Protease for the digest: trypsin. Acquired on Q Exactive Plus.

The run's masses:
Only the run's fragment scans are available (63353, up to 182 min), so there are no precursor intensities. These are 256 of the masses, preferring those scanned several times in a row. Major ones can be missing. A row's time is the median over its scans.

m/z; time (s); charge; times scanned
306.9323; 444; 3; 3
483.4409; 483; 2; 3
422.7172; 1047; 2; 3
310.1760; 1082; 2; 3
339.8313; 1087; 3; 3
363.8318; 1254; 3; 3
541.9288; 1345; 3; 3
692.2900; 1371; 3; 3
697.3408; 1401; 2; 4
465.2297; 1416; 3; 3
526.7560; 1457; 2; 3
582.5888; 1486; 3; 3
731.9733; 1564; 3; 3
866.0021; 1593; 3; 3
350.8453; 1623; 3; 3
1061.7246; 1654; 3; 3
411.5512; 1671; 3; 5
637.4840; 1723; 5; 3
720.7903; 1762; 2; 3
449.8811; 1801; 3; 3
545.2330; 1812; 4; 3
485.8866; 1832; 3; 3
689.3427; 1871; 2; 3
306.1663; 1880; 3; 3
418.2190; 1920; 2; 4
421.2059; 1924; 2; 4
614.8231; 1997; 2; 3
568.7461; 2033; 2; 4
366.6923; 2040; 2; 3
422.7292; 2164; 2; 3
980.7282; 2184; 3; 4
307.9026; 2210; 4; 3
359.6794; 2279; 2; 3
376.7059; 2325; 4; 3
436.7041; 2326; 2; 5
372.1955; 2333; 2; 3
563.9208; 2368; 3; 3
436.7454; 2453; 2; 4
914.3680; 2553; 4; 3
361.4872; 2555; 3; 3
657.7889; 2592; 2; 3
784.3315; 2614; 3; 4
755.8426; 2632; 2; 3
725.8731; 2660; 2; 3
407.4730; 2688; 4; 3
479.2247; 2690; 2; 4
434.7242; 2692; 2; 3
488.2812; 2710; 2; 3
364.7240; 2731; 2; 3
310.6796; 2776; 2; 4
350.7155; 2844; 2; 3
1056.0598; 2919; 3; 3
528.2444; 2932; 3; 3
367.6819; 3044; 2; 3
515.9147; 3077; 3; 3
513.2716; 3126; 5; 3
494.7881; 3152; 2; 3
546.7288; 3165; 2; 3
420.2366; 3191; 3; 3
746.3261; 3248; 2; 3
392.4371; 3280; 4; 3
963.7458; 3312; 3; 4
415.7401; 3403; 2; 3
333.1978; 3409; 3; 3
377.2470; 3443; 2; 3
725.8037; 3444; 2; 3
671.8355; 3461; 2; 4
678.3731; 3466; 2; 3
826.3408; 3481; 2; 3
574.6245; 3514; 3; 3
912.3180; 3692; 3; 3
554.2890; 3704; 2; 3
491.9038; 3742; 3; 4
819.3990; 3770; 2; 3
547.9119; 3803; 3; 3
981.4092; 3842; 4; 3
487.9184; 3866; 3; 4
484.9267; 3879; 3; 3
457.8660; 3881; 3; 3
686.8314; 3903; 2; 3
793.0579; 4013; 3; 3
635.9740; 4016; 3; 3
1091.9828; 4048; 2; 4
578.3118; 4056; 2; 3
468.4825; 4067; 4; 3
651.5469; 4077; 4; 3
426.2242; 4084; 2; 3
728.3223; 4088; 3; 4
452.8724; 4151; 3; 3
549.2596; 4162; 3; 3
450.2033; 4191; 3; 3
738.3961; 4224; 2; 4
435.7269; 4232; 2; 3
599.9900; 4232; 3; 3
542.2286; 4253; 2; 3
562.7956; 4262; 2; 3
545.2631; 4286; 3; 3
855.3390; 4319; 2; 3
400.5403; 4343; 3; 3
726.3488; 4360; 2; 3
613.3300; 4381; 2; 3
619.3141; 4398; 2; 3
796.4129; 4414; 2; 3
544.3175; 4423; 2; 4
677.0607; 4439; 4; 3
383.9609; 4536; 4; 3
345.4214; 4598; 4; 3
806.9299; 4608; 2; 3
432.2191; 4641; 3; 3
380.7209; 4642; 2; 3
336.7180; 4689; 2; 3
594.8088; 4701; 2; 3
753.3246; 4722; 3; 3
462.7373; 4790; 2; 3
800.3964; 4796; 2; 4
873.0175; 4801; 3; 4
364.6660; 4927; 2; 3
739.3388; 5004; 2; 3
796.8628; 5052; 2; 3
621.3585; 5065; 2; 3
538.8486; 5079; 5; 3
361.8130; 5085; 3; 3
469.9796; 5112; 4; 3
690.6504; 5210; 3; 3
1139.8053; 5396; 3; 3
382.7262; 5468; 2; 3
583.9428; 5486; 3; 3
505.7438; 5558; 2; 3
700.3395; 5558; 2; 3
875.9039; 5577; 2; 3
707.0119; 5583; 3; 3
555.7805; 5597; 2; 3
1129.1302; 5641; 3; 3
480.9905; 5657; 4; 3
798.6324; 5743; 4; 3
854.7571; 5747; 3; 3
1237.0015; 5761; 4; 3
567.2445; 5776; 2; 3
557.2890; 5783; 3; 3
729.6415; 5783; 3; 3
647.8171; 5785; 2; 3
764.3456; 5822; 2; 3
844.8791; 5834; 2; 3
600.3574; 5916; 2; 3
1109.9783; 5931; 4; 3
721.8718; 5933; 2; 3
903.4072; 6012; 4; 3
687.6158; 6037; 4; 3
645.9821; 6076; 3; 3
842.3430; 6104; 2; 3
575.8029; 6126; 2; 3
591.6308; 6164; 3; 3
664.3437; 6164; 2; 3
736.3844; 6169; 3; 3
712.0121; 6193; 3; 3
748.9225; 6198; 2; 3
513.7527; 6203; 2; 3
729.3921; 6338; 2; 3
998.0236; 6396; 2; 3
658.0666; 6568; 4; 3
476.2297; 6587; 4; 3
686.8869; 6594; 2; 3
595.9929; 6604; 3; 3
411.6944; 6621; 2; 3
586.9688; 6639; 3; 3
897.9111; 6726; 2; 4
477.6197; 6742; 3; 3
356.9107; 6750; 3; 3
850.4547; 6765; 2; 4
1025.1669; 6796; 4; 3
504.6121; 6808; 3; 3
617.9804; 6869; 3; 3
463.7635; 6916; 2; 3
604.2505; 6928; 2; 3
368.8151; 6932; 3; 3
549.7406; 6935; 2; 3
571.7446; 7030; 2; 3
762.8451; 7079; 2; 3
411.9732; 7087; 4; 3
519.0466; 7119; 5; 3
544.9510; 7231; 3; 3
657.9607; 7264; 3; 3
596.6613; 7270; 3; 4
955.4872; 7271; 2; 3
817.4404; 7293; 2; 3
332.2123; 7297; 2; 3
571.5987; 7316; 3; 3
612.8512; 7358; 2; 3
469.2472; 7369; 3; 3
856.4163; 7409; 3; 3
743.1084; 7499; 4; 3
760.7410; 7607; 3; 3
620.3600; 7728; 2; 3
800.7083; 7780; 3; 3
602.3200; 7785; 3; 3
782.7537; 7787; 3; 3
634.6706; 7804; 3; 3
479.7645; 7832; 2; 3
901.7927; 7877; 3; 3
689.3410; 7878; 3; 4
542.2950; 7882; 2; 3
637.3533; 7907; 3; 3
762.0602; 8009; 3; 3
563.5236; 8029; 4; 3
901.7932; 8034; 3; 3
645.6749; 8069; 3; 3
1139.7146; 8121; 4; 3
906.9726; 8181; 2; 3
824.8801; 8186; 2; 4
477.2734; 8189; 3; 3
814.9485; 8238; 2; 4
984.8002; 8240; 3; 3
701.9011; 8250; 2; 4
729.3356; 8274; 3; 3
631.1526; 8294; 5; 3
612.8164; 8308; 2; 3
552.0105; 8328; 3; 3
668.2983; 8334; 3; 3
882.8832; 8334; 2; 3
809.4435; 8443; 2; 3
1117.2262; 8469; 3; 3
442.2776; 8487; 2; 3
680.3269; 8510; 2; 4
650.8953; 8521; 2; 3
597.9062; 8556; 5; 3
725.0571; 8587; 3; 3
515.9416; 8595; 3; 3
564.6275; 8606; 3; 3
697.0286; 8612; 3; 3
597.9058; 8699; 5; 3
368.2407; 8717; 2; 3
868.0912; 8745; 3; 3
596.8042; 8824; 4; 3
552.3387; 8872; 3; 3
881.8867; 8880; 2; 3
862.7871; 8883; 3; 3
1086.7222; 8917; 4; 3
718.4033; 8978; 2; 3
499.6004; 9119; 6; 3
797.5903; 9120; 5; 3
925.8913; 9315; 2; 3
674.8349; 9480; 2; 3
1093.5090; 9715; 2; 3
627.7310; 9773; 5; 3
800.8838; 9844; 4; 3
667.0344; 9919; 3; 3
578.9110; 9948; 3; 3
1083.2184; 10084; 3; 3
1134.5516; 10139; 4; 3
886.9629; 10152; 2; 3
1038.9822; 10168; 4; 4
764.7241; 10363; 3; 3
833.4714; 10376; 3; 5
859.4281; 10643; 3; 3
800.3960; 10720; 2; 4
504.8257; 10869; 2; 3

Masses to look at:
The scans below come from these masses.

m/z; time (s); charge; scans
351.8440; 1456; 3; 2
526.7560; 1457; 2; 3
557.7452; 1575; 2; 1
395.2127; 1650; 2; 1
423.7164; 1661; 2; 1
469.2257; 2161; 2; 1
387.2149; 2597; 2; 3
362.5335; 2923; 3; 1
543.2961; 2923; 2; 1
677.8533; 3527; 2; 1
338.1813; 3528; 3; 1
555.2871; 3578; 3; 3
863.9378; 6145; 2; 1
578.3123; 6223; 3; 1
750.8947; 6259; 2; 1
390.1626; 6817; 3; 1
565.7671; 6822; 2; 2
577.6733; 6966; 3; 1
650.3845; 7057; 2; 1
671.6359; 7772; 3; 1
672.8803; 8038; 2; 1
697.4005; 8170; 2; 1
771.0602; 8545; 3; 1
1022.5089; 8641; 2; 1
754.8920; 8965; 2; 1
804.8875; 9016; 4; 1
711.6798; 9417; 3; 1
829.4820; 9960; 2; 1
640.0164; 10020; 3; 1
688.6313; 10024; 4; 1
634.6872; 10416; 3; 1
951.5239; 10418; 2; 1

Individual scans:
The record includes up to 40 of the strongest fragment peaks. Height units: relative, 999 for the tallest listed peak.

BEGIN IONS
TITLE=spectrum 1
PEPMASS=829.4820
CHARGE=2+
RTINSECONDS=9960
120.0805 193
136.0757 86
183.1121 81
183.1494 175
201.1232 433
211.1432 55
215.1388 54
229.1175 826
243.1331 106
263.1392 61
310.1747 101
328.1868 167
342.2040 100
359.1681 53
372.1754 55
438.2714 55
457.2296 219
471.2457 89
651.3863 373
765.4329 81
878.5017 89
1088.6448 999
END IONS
Labelled peaks:
  651.3863 y5+
  765.4329 y6+
  878.5017 y7+
  1088.6448 y9+
  229.1175 b2+
  328.1868 b3+
  457.2296 b4+
  310.1747 b3-H2O+
  201.1232 a2+
  183.1494 internal-LP-CO
  211.1432 internal-LP
  215.1388 internal-EL-CO
  243.1331 internal-EL
  342.2040 internal-VEL
  438.2714 internal-PILN
  120.0805 Imm-F
Candidates: {"EVVELPILNPFLFK": 0.99}

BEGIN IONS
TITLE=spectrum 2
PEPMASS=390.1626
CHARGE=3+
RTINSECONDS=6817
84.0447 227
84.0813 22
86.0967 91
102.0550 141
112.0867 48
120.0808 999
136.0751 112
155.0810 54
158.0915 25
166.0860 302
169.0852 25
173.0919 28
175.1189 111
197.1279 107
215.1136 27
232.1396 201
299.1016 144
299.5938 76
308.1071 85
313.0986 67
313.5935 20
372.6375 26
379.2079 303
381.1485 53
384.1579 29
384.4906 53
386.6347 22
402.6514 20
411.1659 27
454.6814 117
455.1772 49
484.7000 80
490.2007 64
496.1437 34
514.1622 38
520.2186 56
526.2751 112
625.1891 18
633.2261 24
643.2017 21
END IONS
Labelled peaks:
  175.1189 y1+
  232.1396 y2+
  379.2079 y3+
  526.2751 y4+
  411.1659 y6++
  484.7000 y7++
  520.2186 y8++
  643.2017 b5+
  158.0915 y1-NH3+
  215.1136 y2-NH3+
  402.6514 y6-NH3++
  625.1891 b5-H2O+
  102.0550 a1+
  173.0919 a2+
  384.1579 parent-H2O+++
  384.4906 parent-NH3+++
  514.1622 internal-AFQE[Cation:Ca]
  84.0447 Imm-E-H2O
  112.0867 Imm-R-NH3
  120.0808 Imm-F
Candidates: {"EAFQEFFGR + a calcium ion in place of two protons (+37.947 Da) (site open)": 0.90}

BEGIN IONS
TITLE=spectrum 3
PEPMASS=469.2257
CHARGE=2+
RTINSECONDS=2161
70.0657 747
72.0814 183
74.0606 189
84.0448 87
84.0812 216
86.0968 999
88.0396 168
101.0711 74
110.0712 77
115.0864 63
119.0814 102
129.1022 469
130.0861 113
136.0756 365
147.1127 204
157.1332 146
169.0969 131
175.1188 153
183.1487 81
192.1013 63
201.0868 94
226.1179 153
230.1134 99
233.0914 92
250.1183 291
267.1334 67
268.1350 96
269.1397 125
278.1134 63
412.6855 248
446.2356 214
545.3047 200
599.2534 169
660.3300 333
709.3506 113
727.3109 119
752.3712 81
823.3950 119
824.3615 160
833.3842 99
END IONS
Labelled peaks:
  175.1188 y1+
  446.2356 y4+
  545.3047 y5+
  660.3300 y6+
  823.3950 y7+
  278.1134 b2+
  250.1183 a2+
  72.0814 Imm-V
  84.0448 Imm-E-H2O
  88.0396 Imm-D
  136.0756 Imm-Y
Candidates: {"NYDVAAER": 0.85}

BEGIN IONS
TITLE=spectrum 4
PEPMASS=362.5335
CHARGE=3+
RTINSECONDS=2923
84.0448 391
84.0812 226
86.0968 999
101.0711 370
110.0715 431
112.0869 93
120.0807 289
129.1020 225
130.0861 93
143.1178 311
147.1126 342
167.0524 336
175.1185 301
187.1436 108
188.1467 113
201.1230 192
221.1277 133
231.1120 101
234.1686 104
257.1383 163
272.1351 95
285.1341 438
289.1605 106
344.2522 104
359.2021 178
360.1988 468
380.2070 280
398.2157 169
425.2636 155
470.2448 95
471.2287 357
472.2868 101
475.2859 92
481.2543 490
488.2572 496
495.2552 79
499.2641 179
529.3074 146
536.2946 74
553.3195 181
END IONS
Labelled peaks:
  175.1185 y1+
  289.1605 y2+
  360.1988 y3+
  488.2572 y4+
  285.1341 b2+
  398.2157 b3+
  499.2641 b4+
  272.1351 y2-NH3+
  470.2448 y4-H2O+
  471.2287 y4-NH3+
  380.2070 b3-H2O+
  481.2543 b4-H2O+
  257.1383 a2+
  201.1230 internal-TV
  84.0448 Imm-Q-NH3
  86.0968 Imm-L/I
  101.0711 Imm-Q
  110.0715 Imm-H
  112.0869 Imm-R-NH3
  120.0807 Imm-F
Candidates: {"HFLTVQANR": 0.99}

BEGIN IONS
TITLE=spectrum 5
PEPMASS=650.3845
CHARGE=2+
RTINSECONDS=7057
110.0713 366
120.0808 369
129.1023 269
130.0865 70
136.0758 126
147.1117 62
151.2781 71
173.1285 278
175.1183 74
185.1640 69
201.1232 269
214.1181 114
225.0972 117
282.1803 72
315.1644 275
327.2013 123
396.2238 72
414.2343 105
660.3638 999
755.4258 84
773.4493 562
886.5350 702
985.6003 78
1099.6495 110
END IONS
Labelled peaks:
  175.1183 y1+
  660.3638 y6+
  773.4493 y7+
  886.5350 y8+
  985.6003 y9+
  1099.6495 y10+
  201.1232 b2+
  315.1644 b3+
  414.2343 b4+
  396.2238 b4-H2O+
  173.1285 a2+
  214.1181 internal-NV
  327.2013 internal-LNV
Candidates: {"SLNVLLPSSITR": 0.99}

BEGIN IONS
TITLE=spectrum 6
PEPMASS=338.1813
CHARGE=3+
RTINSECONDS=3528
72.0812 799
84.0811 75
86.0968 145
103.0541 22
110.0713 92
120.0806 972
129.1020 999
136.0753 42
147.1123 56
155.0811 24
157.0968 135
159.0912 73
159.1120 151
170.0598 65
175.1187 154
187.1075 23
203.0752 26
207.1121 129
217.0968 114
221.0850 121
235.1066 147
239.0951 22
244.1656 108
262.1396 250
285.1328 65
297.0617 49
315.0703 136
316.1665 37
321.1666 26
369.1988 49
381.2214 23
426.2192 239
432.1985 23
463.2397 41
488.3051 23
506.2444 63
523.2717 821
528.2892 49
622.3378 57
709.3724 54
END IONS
Labelled peaks:
  175.1187 y1+
  369.1988 y3+
  426.2192 y4+
  523.2717 y5+
  262.1396 y5++
  622.3378 y6+
  709.3724 y7+
  157.0968 b2+
  506.2444 y5-NH3+
  129.1020 a2+
  155.0811 internal-PG
  159.1120 internal-SV-CO
  187.1075 internal-SV
  207.1121 internal-FS-CO
  217.0968 internal-FS-H2O
  235.1066 internal-FS
  72.0812 Imm-V
  110.0713 Imm-H
  120.0806 Imm-F
Candidates: {"GVFSVPGGHR": 0.99}

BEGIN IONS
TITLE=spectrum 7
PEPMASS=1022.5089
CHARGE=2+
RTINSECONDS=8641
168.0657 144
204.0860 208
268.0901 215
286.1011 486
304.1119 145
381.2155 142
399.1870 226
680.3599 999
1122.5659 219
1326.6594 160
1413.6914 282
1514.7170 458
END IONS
Labelled peaks:
  381.2155 y3+
  680.3599 y6+
  1122.5659 y10+
  1326.6594 y12+
  1413.6914 y13+
  1514.7170 y14+
  304.1119 b3+
  286.1011 b3-H2O+
  399.1870 b4-H2O+
Candidates: {"DTSLLTSGFALEEPTTFSK": 0.90}

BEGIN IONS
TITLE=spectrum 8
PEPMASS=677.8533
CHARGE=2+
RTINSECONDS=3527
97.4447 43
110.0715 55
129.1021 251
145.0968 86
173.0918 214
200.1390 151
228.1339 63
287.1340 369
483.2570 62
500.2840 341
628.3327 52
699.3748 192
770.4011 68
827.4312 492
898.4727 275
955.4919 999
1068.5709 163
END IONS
Labelled peaks:
  500.2840 y4+
  628.3327 y5+
  699.3748 y6+
  770.4011 y7+
  827.4312 y8+
  898.4727 y9+
  955.4919 y10+
  1068.5709 y11+
  173.0918 b2+
  287.1340 b3+
  483.2570 y4-NH3+
  145.0968 a2+
  200.1390 internal-NL-CO
  228.1339 internal-NL
Candidates: {"TANLGAGAAQPLRD": 0.90}

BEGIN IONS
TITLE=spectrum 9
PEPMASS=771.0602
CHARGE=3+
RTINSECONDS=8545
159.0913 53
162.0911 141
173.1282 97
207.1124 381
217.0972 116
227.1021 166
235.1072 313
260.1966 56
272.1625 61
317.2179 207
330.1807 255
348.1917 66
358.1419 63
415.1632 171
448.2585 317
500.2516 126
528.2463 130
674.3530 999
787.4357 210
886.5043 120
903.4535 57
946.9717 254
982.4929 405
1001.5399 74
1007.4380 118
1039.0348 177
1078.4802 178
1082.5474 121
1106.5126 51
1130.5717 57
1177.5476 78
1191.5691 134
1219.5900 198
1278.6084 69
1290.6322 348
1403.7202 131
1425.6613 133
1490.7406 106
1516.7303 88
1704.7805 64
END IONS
Labelled peaks:
  260.1966 y2+
  317.2179 y3+
  448.2585 y4+
  674.3530 y6+
  787.4357 y7+
  886.5043 y8+
  1001.5399 y9+
  1130.5717 y10+
  903.4535 y15++
  946.9717 y16++
  982.4929 y17++
  1039.0348 y18++
  1082.5474 y19++
  235.1072 b2+
  348.1917 b3+
  1425.6613 b12+
  217.0972 b2-H2O+
  330.1807 b3-H2O+
  207.1124 a2+
  227.1021 internal-PE
  272.1625 internal-SIA
  358.1419 internal-PEM
  415.1632 internal-PEMG
  528.2463 internal-PEMGI
Candidates: {"FSIASNYRLEEDVLPEMGIK": 0.99}

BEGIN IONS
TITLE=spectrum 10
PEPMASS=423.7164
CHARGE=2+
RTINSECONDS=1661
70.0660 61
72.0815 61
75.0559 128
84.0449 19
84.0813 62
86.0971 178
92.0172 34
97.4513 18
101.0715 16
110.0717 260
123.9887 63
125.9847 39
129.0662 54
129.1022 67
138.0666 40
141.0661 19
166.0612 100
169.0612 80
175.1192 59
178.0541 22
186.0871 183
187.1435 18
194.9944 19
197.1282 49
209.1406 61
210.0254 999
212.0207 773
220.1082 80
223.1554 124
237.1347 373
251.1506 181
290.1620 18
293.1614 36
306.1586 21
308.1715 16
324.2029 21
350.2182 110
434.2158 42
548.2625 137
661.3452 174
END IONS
Labelled peaks:
  175.1192 y1+
  306.1586 y2+
  434.2158 y3+
  548.2625 y4+
  661.3452 y5+
  186.0871 b2+
  169.0612 b2-NH3+
  84.0449 Imm-Q-NH3
  86.0971 Imm-L/I
  101.0715 Imm-Q
Candidates: {"GQINQMR": 0.99}

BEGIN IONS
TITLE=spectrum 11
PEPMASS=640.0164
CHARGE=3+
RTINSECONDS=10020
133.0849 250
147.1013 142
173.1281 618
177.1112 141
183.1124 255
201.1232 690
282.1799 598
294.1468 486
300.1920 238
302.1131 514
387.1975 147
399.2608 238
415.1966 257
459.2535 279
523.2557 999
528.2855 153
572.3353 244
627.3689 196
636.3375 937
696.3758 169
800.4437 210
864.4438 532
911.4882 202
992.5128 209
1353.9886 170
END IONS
Labelled peaks:
  294.1468 y2+
  523.2557 y4+
  636.3375 y5+
  864.4438 y7+
  992.5128 y8+
  201.1232 b2+
  300.1920 b3+
  399.2608 b4+
  627.3689 b6+
  459.2535 y4-CH4SO+
  572.3353 y5-CH4SO+
  183.1124 b2-H2O+
  282.1799 b3-H2O+
  173.1281 a2+
  302.1131 internal-DW
  415.1966 internal-IDW
Candidates: {"VTVVIDWLQDILTQM[Oxidation]K": 0.99}

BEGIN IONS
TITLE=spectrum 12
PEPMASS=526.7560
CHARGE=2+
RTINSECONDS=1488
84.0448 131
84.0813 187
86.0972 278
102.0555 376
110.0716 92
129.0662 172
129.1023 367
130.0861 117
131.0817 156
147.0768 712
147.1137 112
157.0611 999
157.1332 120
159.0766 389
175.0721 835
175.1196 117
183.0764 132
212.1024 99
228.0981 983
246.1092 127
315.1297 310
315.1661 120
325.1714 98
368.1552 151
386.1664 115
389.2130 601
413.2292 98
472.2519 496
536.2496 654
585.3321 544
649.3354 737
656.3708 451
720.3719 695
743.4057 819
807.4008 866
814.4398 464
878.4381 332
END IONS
Labelled peaks:
  147.1137 y1+
  389.2130 y4+
  536.2496 y5+
  649.3354 y6+
  325.1714 y6++
  720.3719 y7+
  807.4008 y8+
  878.4381 y9+
  175.0721 b2+
  246.1092 b3+
  129.1023 y1-H2O+
  130.0861 y1-NH3+
  315.1661 y3-NH3+
  472.2519 y5-CH4SO+
  656.3708 y7-CH4SO+
  743.4057 y8-CH4SO+
  814.4398 y9-CH4SO+
  157.0611 b2-H2O+
  228.0981 b3-H2O+
  315.1297 b4-H2O+
  386.1664 b5-H2O+
  147.0768 a2+
  131.0817 internal-SA-CO
  159.0766 internal-SA
  84.0813 Imm-K-NH3
  86.0972 Imm-L/I
Candidates: {"SSASAIM[Oxidation]GNAK": 0.99}

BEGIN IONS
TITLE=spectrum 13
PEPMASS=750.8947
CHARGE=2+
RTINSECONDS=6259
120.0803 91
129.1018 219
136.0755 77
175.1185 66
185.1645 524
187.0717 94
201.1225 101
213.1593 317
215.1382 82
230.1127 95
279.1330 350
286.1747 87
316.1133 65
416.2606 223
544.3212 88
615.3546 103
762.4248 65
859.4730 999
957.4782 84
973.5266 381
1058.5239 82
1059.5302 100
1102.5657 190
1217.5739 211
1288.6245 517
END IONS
Labelled peaks:
  175.1185 y1+
  416.2606 y4+
  544.3212 y5+
  615.3546 y6+
  762.4248 y7+
  859.4730 y8+
  973.5266 y9+
  1102.5657 y10+
  1217.5739 y11+
  1288.6245 y12+
  213.1593 b2+
  957.4782 b9+
  185.1645 a2+
  187.0717 internal-AD
  316.1133 internal-ADE
  120.0803 Imm-F
Candidates: {"LVADENPFAQGALR": 0.99}

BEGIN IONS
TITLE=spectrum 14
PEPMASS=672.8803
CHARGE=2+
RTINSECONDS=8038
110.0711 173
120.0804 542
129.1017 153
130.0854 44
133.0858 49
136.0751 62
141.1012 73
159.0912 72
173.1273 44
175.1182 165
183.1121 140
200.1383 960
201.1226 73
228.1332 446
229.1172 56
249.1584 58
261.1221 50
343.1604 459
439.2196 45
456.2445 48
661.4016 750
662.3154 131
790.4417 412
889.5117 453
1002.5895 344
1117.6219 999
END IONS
Labelled peaks:
  175.1182 y1+
  661.4016 y5+
  790.4417 y6+
  889.5117 y7+
  1002.5895 y8+
  1117.6219 y9+
  228.1332 b2+
  343.1604 b3+
  456.2445 b4+
  439.2196 b4-NH3+
  200.1383 a2+
  201.1226 internal-ID-CO
  229.1172 internal-ID
  261.1221 internal-PY
  136.0751 Imm-Y
Candidates: {"NIDLVEPYILR": 0.99}

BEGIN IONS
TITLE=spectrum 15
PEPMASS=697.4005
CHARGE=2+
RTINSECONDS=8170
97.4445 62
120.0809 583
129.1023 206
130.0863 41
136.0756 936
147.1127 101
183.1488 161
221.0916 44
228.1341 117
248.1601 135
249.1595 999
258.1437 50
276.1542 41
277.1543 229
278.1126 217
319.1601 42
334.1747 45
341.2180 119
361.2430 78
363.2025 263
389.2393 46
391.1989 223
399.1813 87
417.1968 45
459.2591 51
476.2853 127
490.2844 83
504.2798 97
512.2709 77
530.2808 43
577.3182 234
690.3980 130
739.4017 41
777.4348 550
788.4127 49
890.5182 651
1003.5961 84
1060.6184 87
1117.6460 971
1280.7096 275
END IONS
Labelled peaks:
  147.1127 y1+
  248.1601 y2+
  361.2430 y3+
  490.2844 y4+
  577.3182 y5+
  690.3980 y6+
  777.4348 y7+
  890.5182 y8+
  1003.5961 y9+
  1060.6184 y10+
  1117.6460 y11+
  1280.7096 y12+
  277.1543 b2+
  334.1747 b3+
  391.1989 b4+
  504.2798 b5+
  129.1023 y1-H2O+
  130.0863 y1-NH3+
  249.1595 a2+
  363.2025 a4+
  476.2853 a5+
  221.0916 internal-YG
  228.1341 internal-GGI
  278.1126 internal-YGG
  341.2180 internal-GGIL
  417.1968 internal-SLSE
  136.0756 Imm-Y
Candidates: {"IYGGILSLSEITK": 0.99}

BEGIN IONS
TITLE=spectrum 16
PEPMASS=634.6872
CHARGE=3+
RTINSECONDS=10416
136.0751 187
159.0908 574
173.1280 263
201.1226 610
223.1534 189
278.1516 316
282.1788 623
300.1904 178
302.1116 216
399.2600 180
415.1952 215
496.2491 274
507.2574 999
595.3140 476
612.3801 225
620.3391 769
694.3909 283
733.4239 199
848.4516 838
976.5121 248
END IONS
Relative to scan 11, the neutral mass is about 15.99 Da lighter. The peaks in common include scan 11's b2+, b3+ and b4+. Moved by the same mass: that scan's y2+ to 278.1516, y4+ to 507.2574, y5+ to 620.3391, y7+ to 848.4516, y8+ to 976.5121.
Labelled peaks:
  278.1516 y2+
  507.2574 y4+
  620.3391 y5+
  733.4239 y6+
  848.4516 y7+
  976.5121 y8+
  201.1226 b2+
  300.1904 b3+
  399.2600 b4+
  282.1788 b3-H2O+
  173.1280 a2+
  302.1116 internal-DW
  415.1952 internal-IDW
  159.0908 Imm-W
Candidates: {"VTVVIDWLQDILTQMK": 0.99}

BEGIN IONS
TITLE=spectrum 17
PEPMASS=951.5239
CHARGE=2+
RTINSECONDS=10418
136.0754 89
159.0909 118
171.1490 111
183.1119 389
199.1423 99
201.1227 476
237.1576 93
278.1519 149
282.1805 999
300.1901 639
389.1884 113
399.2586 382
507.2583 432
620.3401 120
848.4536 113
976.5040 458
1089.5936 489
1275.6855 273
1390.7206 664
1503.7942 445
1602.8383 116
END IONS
Same neutral mass as scan 16, at another charge and at about the same time. Shared peaks include that scan's b2+, b3+, b4+, y2+, y4+, y5+, y7+ and y8+.
Labelled peaks:
  278.1519 y2+
  507.2583 y4+
  620.3401 y5+
  848.4536 y7+
  976.5040 y8+
  1089.5936 y9+
  1275.6855 y10+
  1503.7942 y12+
  1602.8383 y13+
  201.1227 b2+
  300.1901 b3+
  399.2586 b4+
  389.1884 y3-NH3+
  183.1119 b2-H2O+
  282.1805 b3-H2O+
  171.1490 internal-VV-CO
  199.1423 internal-VV
  159.0909 Imm-W
Candidates: {"VTVVIDWLQDILTQMK": 0.99}

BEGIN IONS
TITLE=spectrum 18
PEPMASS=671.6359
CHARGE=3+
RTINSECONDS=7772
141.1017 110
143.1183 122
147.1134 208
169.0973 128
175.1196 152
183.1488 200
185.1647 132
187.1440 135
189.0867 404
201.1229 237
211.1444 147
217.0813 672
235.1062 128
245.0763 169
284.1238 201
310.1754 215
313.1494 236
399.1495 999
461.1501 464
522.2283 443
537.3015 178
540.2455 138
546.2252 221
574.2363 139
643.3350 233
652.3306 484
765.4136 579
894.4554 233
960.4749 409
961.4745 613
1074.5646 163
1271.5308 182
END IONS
Labelled peaks:
  147.1134 y1+
  310.1754 y2+
  537.3015 y4+
  652.3306 y5+
  765.4136 y6+
  894.4554 y7+
  217.0813 b2+
  461.1501 b4+
  574.2363 b5+
  189.0867 a2+
  284.1238 internal-PAD
  399.1495 internal-PADD
Candidates: {"SEEDIPADDFELDNLYK": 0.99}

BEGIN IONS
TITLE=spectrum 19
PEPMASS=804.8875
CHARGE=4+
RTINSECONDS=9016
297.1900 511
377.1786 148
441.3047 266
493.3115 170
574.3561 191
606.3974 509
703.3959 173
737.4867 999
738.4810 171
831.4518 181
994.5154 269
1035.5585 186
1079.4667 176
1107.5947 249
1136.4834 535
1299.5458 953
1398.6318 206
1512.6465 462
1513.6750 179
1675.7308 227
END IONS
Labelled peaks: no ion series assigned
Candidates: no confident match

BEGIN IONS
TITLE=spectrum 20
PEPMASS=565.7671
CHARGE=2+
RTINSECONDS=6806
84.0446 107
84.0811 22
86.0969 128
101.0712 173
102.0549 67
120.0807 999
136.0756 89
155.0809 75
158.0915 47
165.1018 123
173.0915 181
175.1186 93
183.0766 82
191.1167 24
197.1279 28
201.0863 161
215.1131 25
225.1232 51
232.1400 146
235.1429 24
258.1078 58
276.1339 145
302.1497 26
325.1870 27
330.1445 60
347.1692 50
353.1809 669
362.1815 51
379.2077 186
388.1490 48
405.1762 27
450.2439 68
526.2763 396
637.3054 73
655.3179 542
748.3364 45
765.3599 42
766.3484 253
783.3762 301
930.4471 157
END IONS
Compared with scan 2, the neutral mass is about 37.95 Da lighter. Shared peaks include scan 2's y1+, y2+, y3+ and y4+.
Labelled peaks:
  175.1186 y1+
  232.1400 y2+
  379.2077 y3+
  526.2763 y4+
  655.3179 y5+
  783.3762 y6+
  930.4471 y7+
  201.0863 b2+
  158.0915 y1-NH3+
  215.1131 y2-NH3+
  362.1815 y3-NH3+
  637.3054 y5-H2O+
  765.3599 y6-H2O+
  766.3484 y6-NH3+
  183.0766 b2-H2O+
  330.1445 b3-H2O+
  102.0549 a1+
  173.0915 a2+
  258.1078 internal-QE
  276.1339 internal-FQ
  347.1692 internal-AFQ
  405.1762 internal-FQE
  84.0446 Imm-E-H2O
  101.0712 Imm-Q
  120.0807 Imm-F
Candidates: {"EAFQEFFGR": 0.99}

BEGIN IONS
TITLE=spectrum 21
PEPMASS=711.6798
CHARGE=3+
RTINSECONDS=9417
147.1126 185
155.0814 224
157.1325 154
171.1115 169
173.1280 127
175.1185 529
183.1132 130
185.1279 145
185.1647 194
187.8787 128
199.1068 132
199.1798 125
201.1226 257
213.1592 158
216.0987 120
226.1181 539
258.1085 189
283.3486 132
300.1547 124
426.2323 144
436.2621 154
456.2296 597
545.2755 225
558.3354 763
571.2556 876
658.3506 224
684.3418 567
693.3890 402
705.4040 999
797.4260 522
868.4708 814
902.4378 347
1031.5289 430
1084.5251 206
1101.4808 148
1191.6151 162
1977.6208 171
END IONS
Labelled peaks:
  175.1185 y1+
  456.2296 y4+
  571.2556 y5+
  684.3418 y6+
  797.4260 y7+
  1084.5251 y10+
  199.1068 b2+
  545.2755 b5+
  658.3506 b6+
  902.4378 b8+
  171.1115 a2+
Candidates: {"PTFQALEDFGTELIDSGHR": 0.99}

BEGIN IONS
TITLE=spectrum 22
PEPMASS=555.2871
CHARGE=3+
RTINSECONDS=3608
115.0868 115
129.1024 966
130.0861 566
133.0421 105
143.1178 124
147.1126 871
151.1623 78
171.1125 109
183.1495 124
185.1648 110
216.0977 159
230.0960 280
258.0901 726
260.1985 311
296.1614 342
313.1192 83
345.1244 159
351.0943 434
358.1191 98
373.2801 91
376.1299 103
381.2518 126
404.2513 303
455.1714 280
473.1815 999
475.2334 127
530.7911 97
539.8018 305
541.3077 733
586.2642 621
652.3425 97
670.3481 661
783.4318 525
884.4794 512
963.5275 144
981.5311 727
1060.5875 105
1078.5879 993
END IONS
Labelled peaks:
  147.1126 y1+
  260.1985 y2+
  404.2513 y4+
  541.3077 y5+
  670.3481 y6+
  783.4318 y7+
  884.4794 y8+
  981.5311 y9+
  1078.5879 y10+
  539.8018 y10++
  586.2642 b5+
  129.1024 y1-H2O+
  130.0861 y1-NH3+
  652.3425 y6-H2O+
  963.5275 y9-H2O+
  1060.5875 y10-H2O+
  530.7911 y10-H2O++
  183.1495 a2+
  216.0977 internal-SQ
  230.0960 internal-PC[Carbamidomethyl]-CO
  258.0901 internal-PC[Carbamidomethyl]
  296.1614 internal-PPT
  345.1244 internal-PC[Carbamidomethyl]S
  358.1191 internal-C[Carbamidomethyl]SQ-H2O
  376.1299 internal-C[Carbamidomethyl]SQ
  473.1815 internal-PC[Carbamidomethyl]SQ
  133.0421 Imm-C(cam)
Candidates: {"IPC[Carbamidomethyl]SQPPTIEHGSIK": 0.99}

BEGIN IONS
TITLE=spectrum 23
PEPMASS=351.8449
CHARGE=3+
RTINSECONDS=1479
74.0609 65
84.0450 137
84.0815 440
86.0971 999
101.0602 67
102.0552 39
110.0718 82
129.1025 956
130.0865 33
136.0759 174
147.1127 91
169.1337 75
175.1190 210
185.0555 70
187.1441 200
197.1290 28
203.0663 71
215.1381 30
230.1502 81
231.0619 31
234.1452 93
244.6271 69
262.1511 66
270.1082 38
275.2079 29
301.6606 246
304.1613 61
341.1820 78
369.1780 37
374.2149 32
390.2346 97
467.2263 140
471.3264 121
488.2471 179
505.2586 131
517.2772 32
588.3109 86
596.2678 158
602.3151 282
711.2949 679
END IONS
Labelled peaks:
  175.1190 y1+
  304.1613 y2+
  467.2263 y3+
  596.2678 y4+
  711.2949 y5+
  215.1381 b2+
  197.1290 b2-H2O+
  187.1441 a2+
  230.1502 internal-TK
  74.0609 Imm-T
  84.0450 Imm-E-H2O
  84.0815 Imm-K-NH3
  86.0971 Imm-L/I
  102.0552 Imm-E
  136.0759 Imm-Y
Candidates: {"LTKDEYER": 0.99}

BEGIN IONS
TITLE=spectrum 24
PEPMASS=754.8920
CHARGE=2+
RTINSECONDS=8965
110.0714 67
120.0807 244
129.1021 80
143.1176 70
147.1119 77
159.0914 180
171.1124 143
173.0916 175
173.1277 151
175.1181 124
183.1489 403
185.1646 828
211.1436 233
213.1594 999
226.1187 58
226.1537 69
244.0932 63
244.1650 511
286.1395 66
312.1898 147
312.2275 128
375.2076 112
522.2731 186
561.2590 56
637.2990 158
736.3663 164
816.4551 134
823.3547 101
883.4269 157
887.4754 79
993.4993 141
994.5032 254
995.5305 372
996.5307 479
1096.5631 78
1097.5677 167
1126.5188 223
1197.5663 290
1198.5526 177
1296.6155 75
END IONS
Labelled peaks:
  147.1119 y1+
  244.1650 y2+
  375.2076 y3+
  522.2731 y4+
  637.2990 y5+
  736.3663 y6+
  883.4269 y7+
  1126.5188 y9+
  1197.5663 y10+
  1296.6155 y11+
  213.1594 b2+
  312.2275 b3+
  129.1021 y1-H2O+
  226.1537 y2-H2O+
  185.1646 a2+
  143.1176 internal-VA-CO
  171.1124 internal-VA
  244.0932 internal-DQ
  286.1395 internal-VAD
  120.0807 Imm-F
Candidates: {"VLVADQFVDFMPK": 0.99}

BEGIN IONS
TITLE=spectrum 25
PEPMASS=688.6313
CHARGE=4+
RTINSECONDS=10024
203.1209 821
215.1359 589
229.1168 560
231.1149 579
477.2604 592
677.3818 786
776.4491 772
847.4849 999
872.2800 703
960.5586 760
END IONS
Labelled peaks:
  477.2604 y4+
  677.3818 y6+
  776.4491 y7+
  847.4849 y8+
  960.5586 y9+
  231.1149 b2+
  203.1209 a2+
  215.1359 internal-IT
Candidates: {"VMNIFLKDSITTWEILAVSLSDKK": 0.80, "LMNVFLKDSITTWEILAVSLSDKK": 0.05}

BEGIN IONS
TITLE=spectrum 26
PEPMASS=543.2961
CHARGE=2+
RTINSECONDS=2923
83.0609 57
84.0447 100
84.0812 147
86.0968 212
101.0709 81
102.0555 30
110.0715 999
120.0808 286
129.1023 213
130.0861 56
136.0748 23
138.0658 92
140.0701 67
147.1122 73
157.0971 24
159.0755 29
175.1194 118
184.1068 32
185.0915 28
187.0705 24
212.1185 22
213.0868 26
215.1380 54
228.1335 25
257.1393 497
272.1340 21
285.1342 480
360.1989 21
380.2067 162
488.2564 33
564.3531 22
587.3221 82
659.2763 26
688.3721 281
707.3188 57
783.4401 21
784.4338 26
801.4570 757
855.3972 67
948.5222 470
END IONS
Same neutral mass as scan 4, at another charge and at about the same time. The peaks in common include scan 4's b2+, y1+, y3+ and y4+.
Labelled peaks:
  175.1194 y1+
  360.1989 y3+
  488.2564 y4+
  587.3221 y5+
  688.3721 y6+
  801.4570 y7+
  948.5222 y8+
  285.1342 b2+
  272.1340 y2-NH3+
  783.4401 y7-H2O+
  784.4338 y7-NH3+
  380.2067 b3-H2O+
  257.1393 a2+
  215.1380 internal-LT
  228.1335 internal-VQ
  84.0447 Imm-Q-NH3
  86.0968 Imm-L/I
  101.0709 Imm-Q
  110.0715 Imm-H
  120.0808 Imm-F
Candidates: {"HFLTVQANR": 0.99}

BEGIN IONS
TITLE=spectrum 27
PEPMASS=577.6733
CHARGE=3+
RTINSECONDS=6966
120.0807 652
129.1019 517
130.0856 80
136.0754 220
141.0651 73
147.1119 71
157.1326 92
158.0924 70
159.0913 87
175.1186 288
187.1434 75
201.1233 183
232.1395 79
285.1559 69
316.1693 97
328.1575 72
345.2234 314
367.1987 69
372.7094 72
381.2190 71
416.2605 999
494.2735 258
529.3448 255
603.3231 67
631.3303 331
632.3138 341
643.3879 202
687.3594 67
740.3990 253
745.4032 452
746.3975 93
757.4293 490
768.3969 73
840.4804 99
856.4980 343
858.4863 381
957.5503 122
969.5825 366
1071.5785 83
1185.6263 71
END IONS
Labelled peaks:
  175.1186 y1+
  232.1395 y2+
  345.2234 y3+
  416.2605 y4+
  529.3448 y5+
  643.3879 y6+
  757.4293 y7+
  856.4980 y8+
  969.5825 y9+
  285.1559 b3+
  740.3990 y7-NH3+
  367.1987 b4-NH3+
  494.2735 b5-H2O+
  631.3303 b6-H2O+
  632.3138 b6-NH3+
  316.1693 b6-H2O++
  745.4032 b7-NH3+
  372.7094 b7-H2O++
  858.4863 b8-NH3+
  957.5503 b9-NH3+
  1185.6263 b11-NH3+
  158.0924 a2+
Candidates: {"QGVVQHLLVNNLALGR": 0.99}

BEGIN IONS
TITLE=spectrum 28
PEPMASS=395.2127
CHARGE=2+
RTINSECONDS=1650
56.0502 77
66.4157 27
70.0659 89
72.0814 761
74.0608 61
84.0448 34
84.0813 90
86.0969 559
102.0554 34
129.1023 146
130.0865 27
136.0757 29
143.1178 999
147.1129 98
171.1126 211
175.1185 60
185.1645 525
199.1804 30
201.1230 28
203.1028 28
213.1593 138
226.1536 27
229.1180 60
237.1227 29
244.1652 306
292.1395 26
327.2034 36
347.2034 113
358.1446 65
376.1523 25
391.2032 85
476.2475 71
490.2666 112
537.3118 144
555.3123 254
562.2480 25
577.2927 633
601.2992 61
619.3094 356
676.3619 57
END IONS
Labelled peaks:
  147.1129 y1+
  244.1652 y2+
  391.2032 y3+
  490.2666 y4+
  619.3094 y5+
  171.1126 b2+
  129.1023 y1-H2O+
  130.0865 y1-NH3+
  226.1536 y2-H2O+
  327.2034 y3-CH4SO+
  237.1227 y4-NH3++
  555.3123 y5-CH4SO+
  601.2992 y5-H2O+
  143.1178 a2+
  201.1230 internal-VE-CO
  229.1180 internal-VE
  358.1446 internal-EVM[Oxidation]-H2O
  376.1523 internal-EVM[Oxidation]
  70.0659 Imm-P
  72.0814 Imm-V
  84.0448 Imm-E-H2O
  84.0813 Imm-K-NH3
  102.0554 Imm-E
Candidates: {"AVEVM[Oxidation]PK": 0.99}

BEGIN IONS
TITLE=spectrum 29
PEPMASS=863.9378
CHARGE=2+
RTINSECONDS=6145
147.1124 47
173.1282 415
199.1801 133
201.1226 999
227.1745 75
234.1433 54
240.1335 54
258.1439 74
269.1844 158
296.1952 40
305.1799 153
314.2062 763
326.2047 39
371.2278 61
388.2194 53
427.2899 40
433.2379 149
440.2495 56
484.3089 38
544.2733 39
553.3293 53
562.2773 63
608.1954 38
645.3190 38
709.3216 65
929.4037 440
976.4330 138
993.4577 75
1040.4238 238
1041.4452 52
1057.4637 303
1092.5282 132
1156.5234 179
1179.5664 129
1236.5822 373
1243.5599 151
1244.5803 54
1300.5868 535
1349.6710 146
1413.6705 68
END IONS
Labelled peaks:
  147.1124 y1+
  234.1433 y2+
  305.1799 y3+
  433.2379 y4+
  562.2773 y5+
  709.3216 y6+
  929.4037 y8+
  1057.4637 y9+
  1156.5234 y10+
  1243.5599 y11+
  1300.5868 y12+
  1413.6705 y13+
  201.1226 b2+
  314.2062 b3+
  427.2899 b4+
  484.3089 b5+
  544.2733 y5-H2O+
  645.3190 y6-CH4SO+
  993.4577 y9-CH4SO+
  1040.4238 y9-NH3+
  1092.5282 y10-CH4SO+
  1179.5664 y11-CH4SO+
  1236.5822 y12-CH4SO+
  1349.6710 y13-CH4SO+
  296.1952 b3-H2O+
  553.3293 b6-H2O+
  173.1282 a2+
  199.1801 internal-LL-CO
  227.1745 internal-LL
  240.1335 internal-LGS-H2O
  258.1439 internal-LGS
  371.2278 internal-LLGS
Candidates: {"SLLLGSVQGYM[Oxidation]EQASK": 0.99}

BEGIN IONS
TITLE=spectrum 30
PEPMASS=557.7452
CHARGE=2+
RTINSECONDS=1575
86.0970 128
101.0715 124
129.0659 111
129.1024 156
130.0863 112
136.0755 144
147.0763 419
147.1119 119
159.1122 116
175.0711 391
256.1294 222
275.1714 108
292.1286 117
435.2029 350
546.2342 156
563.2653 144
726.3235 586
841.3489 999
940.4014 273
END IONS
Labelled peaks:
  147.1119 y1+
  275.1714 y2+
  435.2029 y3+
  563.2653 y4+
  726.3235 y5+
  841.3489 y6+
  175.0711 b2+
  129.1024 y1-H2O+
  130.0863 y1-NH3+
  546.2342 y4-NH3+
  256.1294 b3-H2O+
  147.0763 a2+
  292.1286 internal-YQ
  101.0715 Imm-Q
  136.0755 Imm-Y
Candidates: {"SSVDYQC[Carbamidomethyl]QK": 0.99}

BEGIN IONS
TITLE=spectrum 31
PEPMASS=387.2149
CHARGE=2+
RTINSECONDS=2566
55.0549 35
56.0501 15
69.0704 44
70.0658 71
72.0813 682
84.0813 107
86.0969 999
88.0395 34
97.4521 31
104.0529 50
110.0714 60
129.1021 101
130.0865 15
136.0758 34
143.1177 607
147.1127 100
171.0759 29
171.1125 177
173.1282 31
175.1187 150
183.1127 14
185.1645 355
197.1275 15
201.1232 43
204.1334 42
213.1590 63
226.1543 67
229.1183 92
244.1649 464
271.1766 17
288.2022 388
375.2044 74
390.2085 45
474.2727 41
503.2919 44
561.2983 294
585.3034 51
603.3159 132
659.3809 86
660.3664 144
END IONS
Against scan 28, the neutral mass is about 16.00 Da lighter. The peaks in common include that scan's b2+, y1+ and y2+. Shifted by that mass: that scan's y3+ to 375.2044, y4+ to 474.2727, y5+ to 603.3159.
Labelled peaks:
  147.1127 y1+
  244.1649 y2+
  375.2044 y3+
  474.2727 y4+
  603.3159 y5+
  171.1125 b2+
  129.1021 y1-H2O+
  130.0865 y1-NH3+
  226.1543 y2-H2O+
  585.3034 y5-H2O+
  143.1177 a2+
  201.1232 internal-VE-CO
  229.1183 internal-VE
  70.0658 Imm-P
  72.0813 Imm-V
  84.0813 Imm-K-NH3
  104.0529 Imm-M
Candidates: {"AVEVMPK": 0.99}

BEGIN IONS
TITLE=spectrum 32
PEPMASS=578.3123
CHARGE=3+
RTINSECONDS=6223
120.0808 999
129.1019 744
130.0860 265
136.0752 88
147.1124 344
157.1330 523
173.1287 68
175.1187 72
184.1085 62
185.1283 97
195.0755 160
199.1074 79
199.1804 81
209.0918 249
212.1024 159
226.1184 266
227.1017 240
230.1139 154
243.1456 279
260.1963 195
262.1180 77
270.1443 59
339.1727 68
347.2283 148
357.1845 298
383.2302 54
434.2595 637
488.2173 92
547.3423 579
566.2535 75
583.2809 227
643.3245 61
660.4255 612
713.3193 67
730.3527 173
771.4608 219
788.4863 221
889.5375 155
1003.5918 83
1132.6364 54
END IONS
Labelled peaks:
  147.1124 y1+
  260.1963 y2+
  347.2283 y3+
  434.2595 y4+
  547.3423 y5+
  660.4255 y6+
  788.4863 y7+
  889.5375 y8+
  1003.5918 y9+
  243.1456 b2+
  357.1845 b3+
  583.2809 b5+
  730.3527 b6+
  129.1019 y1-H2O+
  130.0860 y1-NH3+
  771.4608 y7-NH3+
  1132.6364 y10-H2O+
  226.1184 b2-NH3+
  339.1727 b3-H2O+
  566.2535 b5-NH3+
  713.3193 b6-NH3+
  184.1085 internal-NP-CO
  199.1074 internal-PE-CO
  209.0918 internal-PE-H2O
  212.1024 internal-NP
  227.1017 internal-PE
  230.1139 internal-TQ
  262.1180 internal-FN
  120.0808 Imm-F
Candidates: {"NKNPEFNTQLLSSIK": 0.99}

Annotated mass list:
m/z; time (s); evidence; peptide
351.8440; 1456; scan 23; LTKDEYER
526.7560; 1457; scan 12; SSASAIM[Oxidation]GNAK
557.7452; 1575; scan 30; SSVDYQC[Carbamidomethyl]QK
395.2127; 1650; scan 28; AVEVM[Oxidation]PK
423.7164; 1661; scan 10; GQINQMR
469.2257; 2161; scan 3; NYDVAAER
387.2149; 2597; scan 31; AVEVMPK
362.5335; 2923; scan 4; HFLTVQANR
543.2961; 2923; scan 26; HFLTVQANR
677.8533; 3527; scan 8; TANLGAGAAQPLRD
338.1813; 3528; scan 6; GVFSVPGGHR
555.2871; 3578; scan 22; IPC[Carbamidomethyl]SQPPTIEHGSIK
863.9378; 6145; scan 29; SLLLGSVQGYM[Oxidation]EQASK
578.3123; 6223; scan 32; NKNPEFNTQLLSSIK
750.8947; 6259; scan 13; LVADENPFAQGALR
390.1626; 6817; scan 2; EAFQEFFGR with a calcium ion in place of two protons (+37.947 Da); the site is not settled
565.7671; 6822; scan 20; EAFQEFFGR
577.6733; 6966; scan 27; QGVVQHLLVNNLALGR
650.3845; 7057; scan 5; SLNVLLPSSITR
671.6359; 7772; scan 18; SEEDIPADDFELDNLYK
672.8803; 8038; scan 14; NIDLVEPYILR
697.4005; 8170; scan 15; IYGGILSLSEITK
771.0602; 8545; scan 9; FSIASNYRLEEDVLPEMGIK
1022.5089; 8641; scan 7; DTSLLTSGFALEEPTTFSK
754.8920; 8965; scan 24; VLVADQFVDFMPK
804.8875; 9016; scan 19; unknown
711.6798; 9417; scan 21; PTFQALEDFGTELIDSGHR
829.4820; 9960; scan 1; EVVELPILNPFLFK
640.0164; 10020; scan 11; VTVVIDWLQDILTQM[Oxidation]K
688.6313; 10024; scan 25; VMNIFLKDSITTWEILAVSLSDKK (uncertain)
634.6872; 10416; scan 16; VTVVIDWLQDILTQMK
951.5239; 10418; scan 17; VTVVIDWLQDILTQMK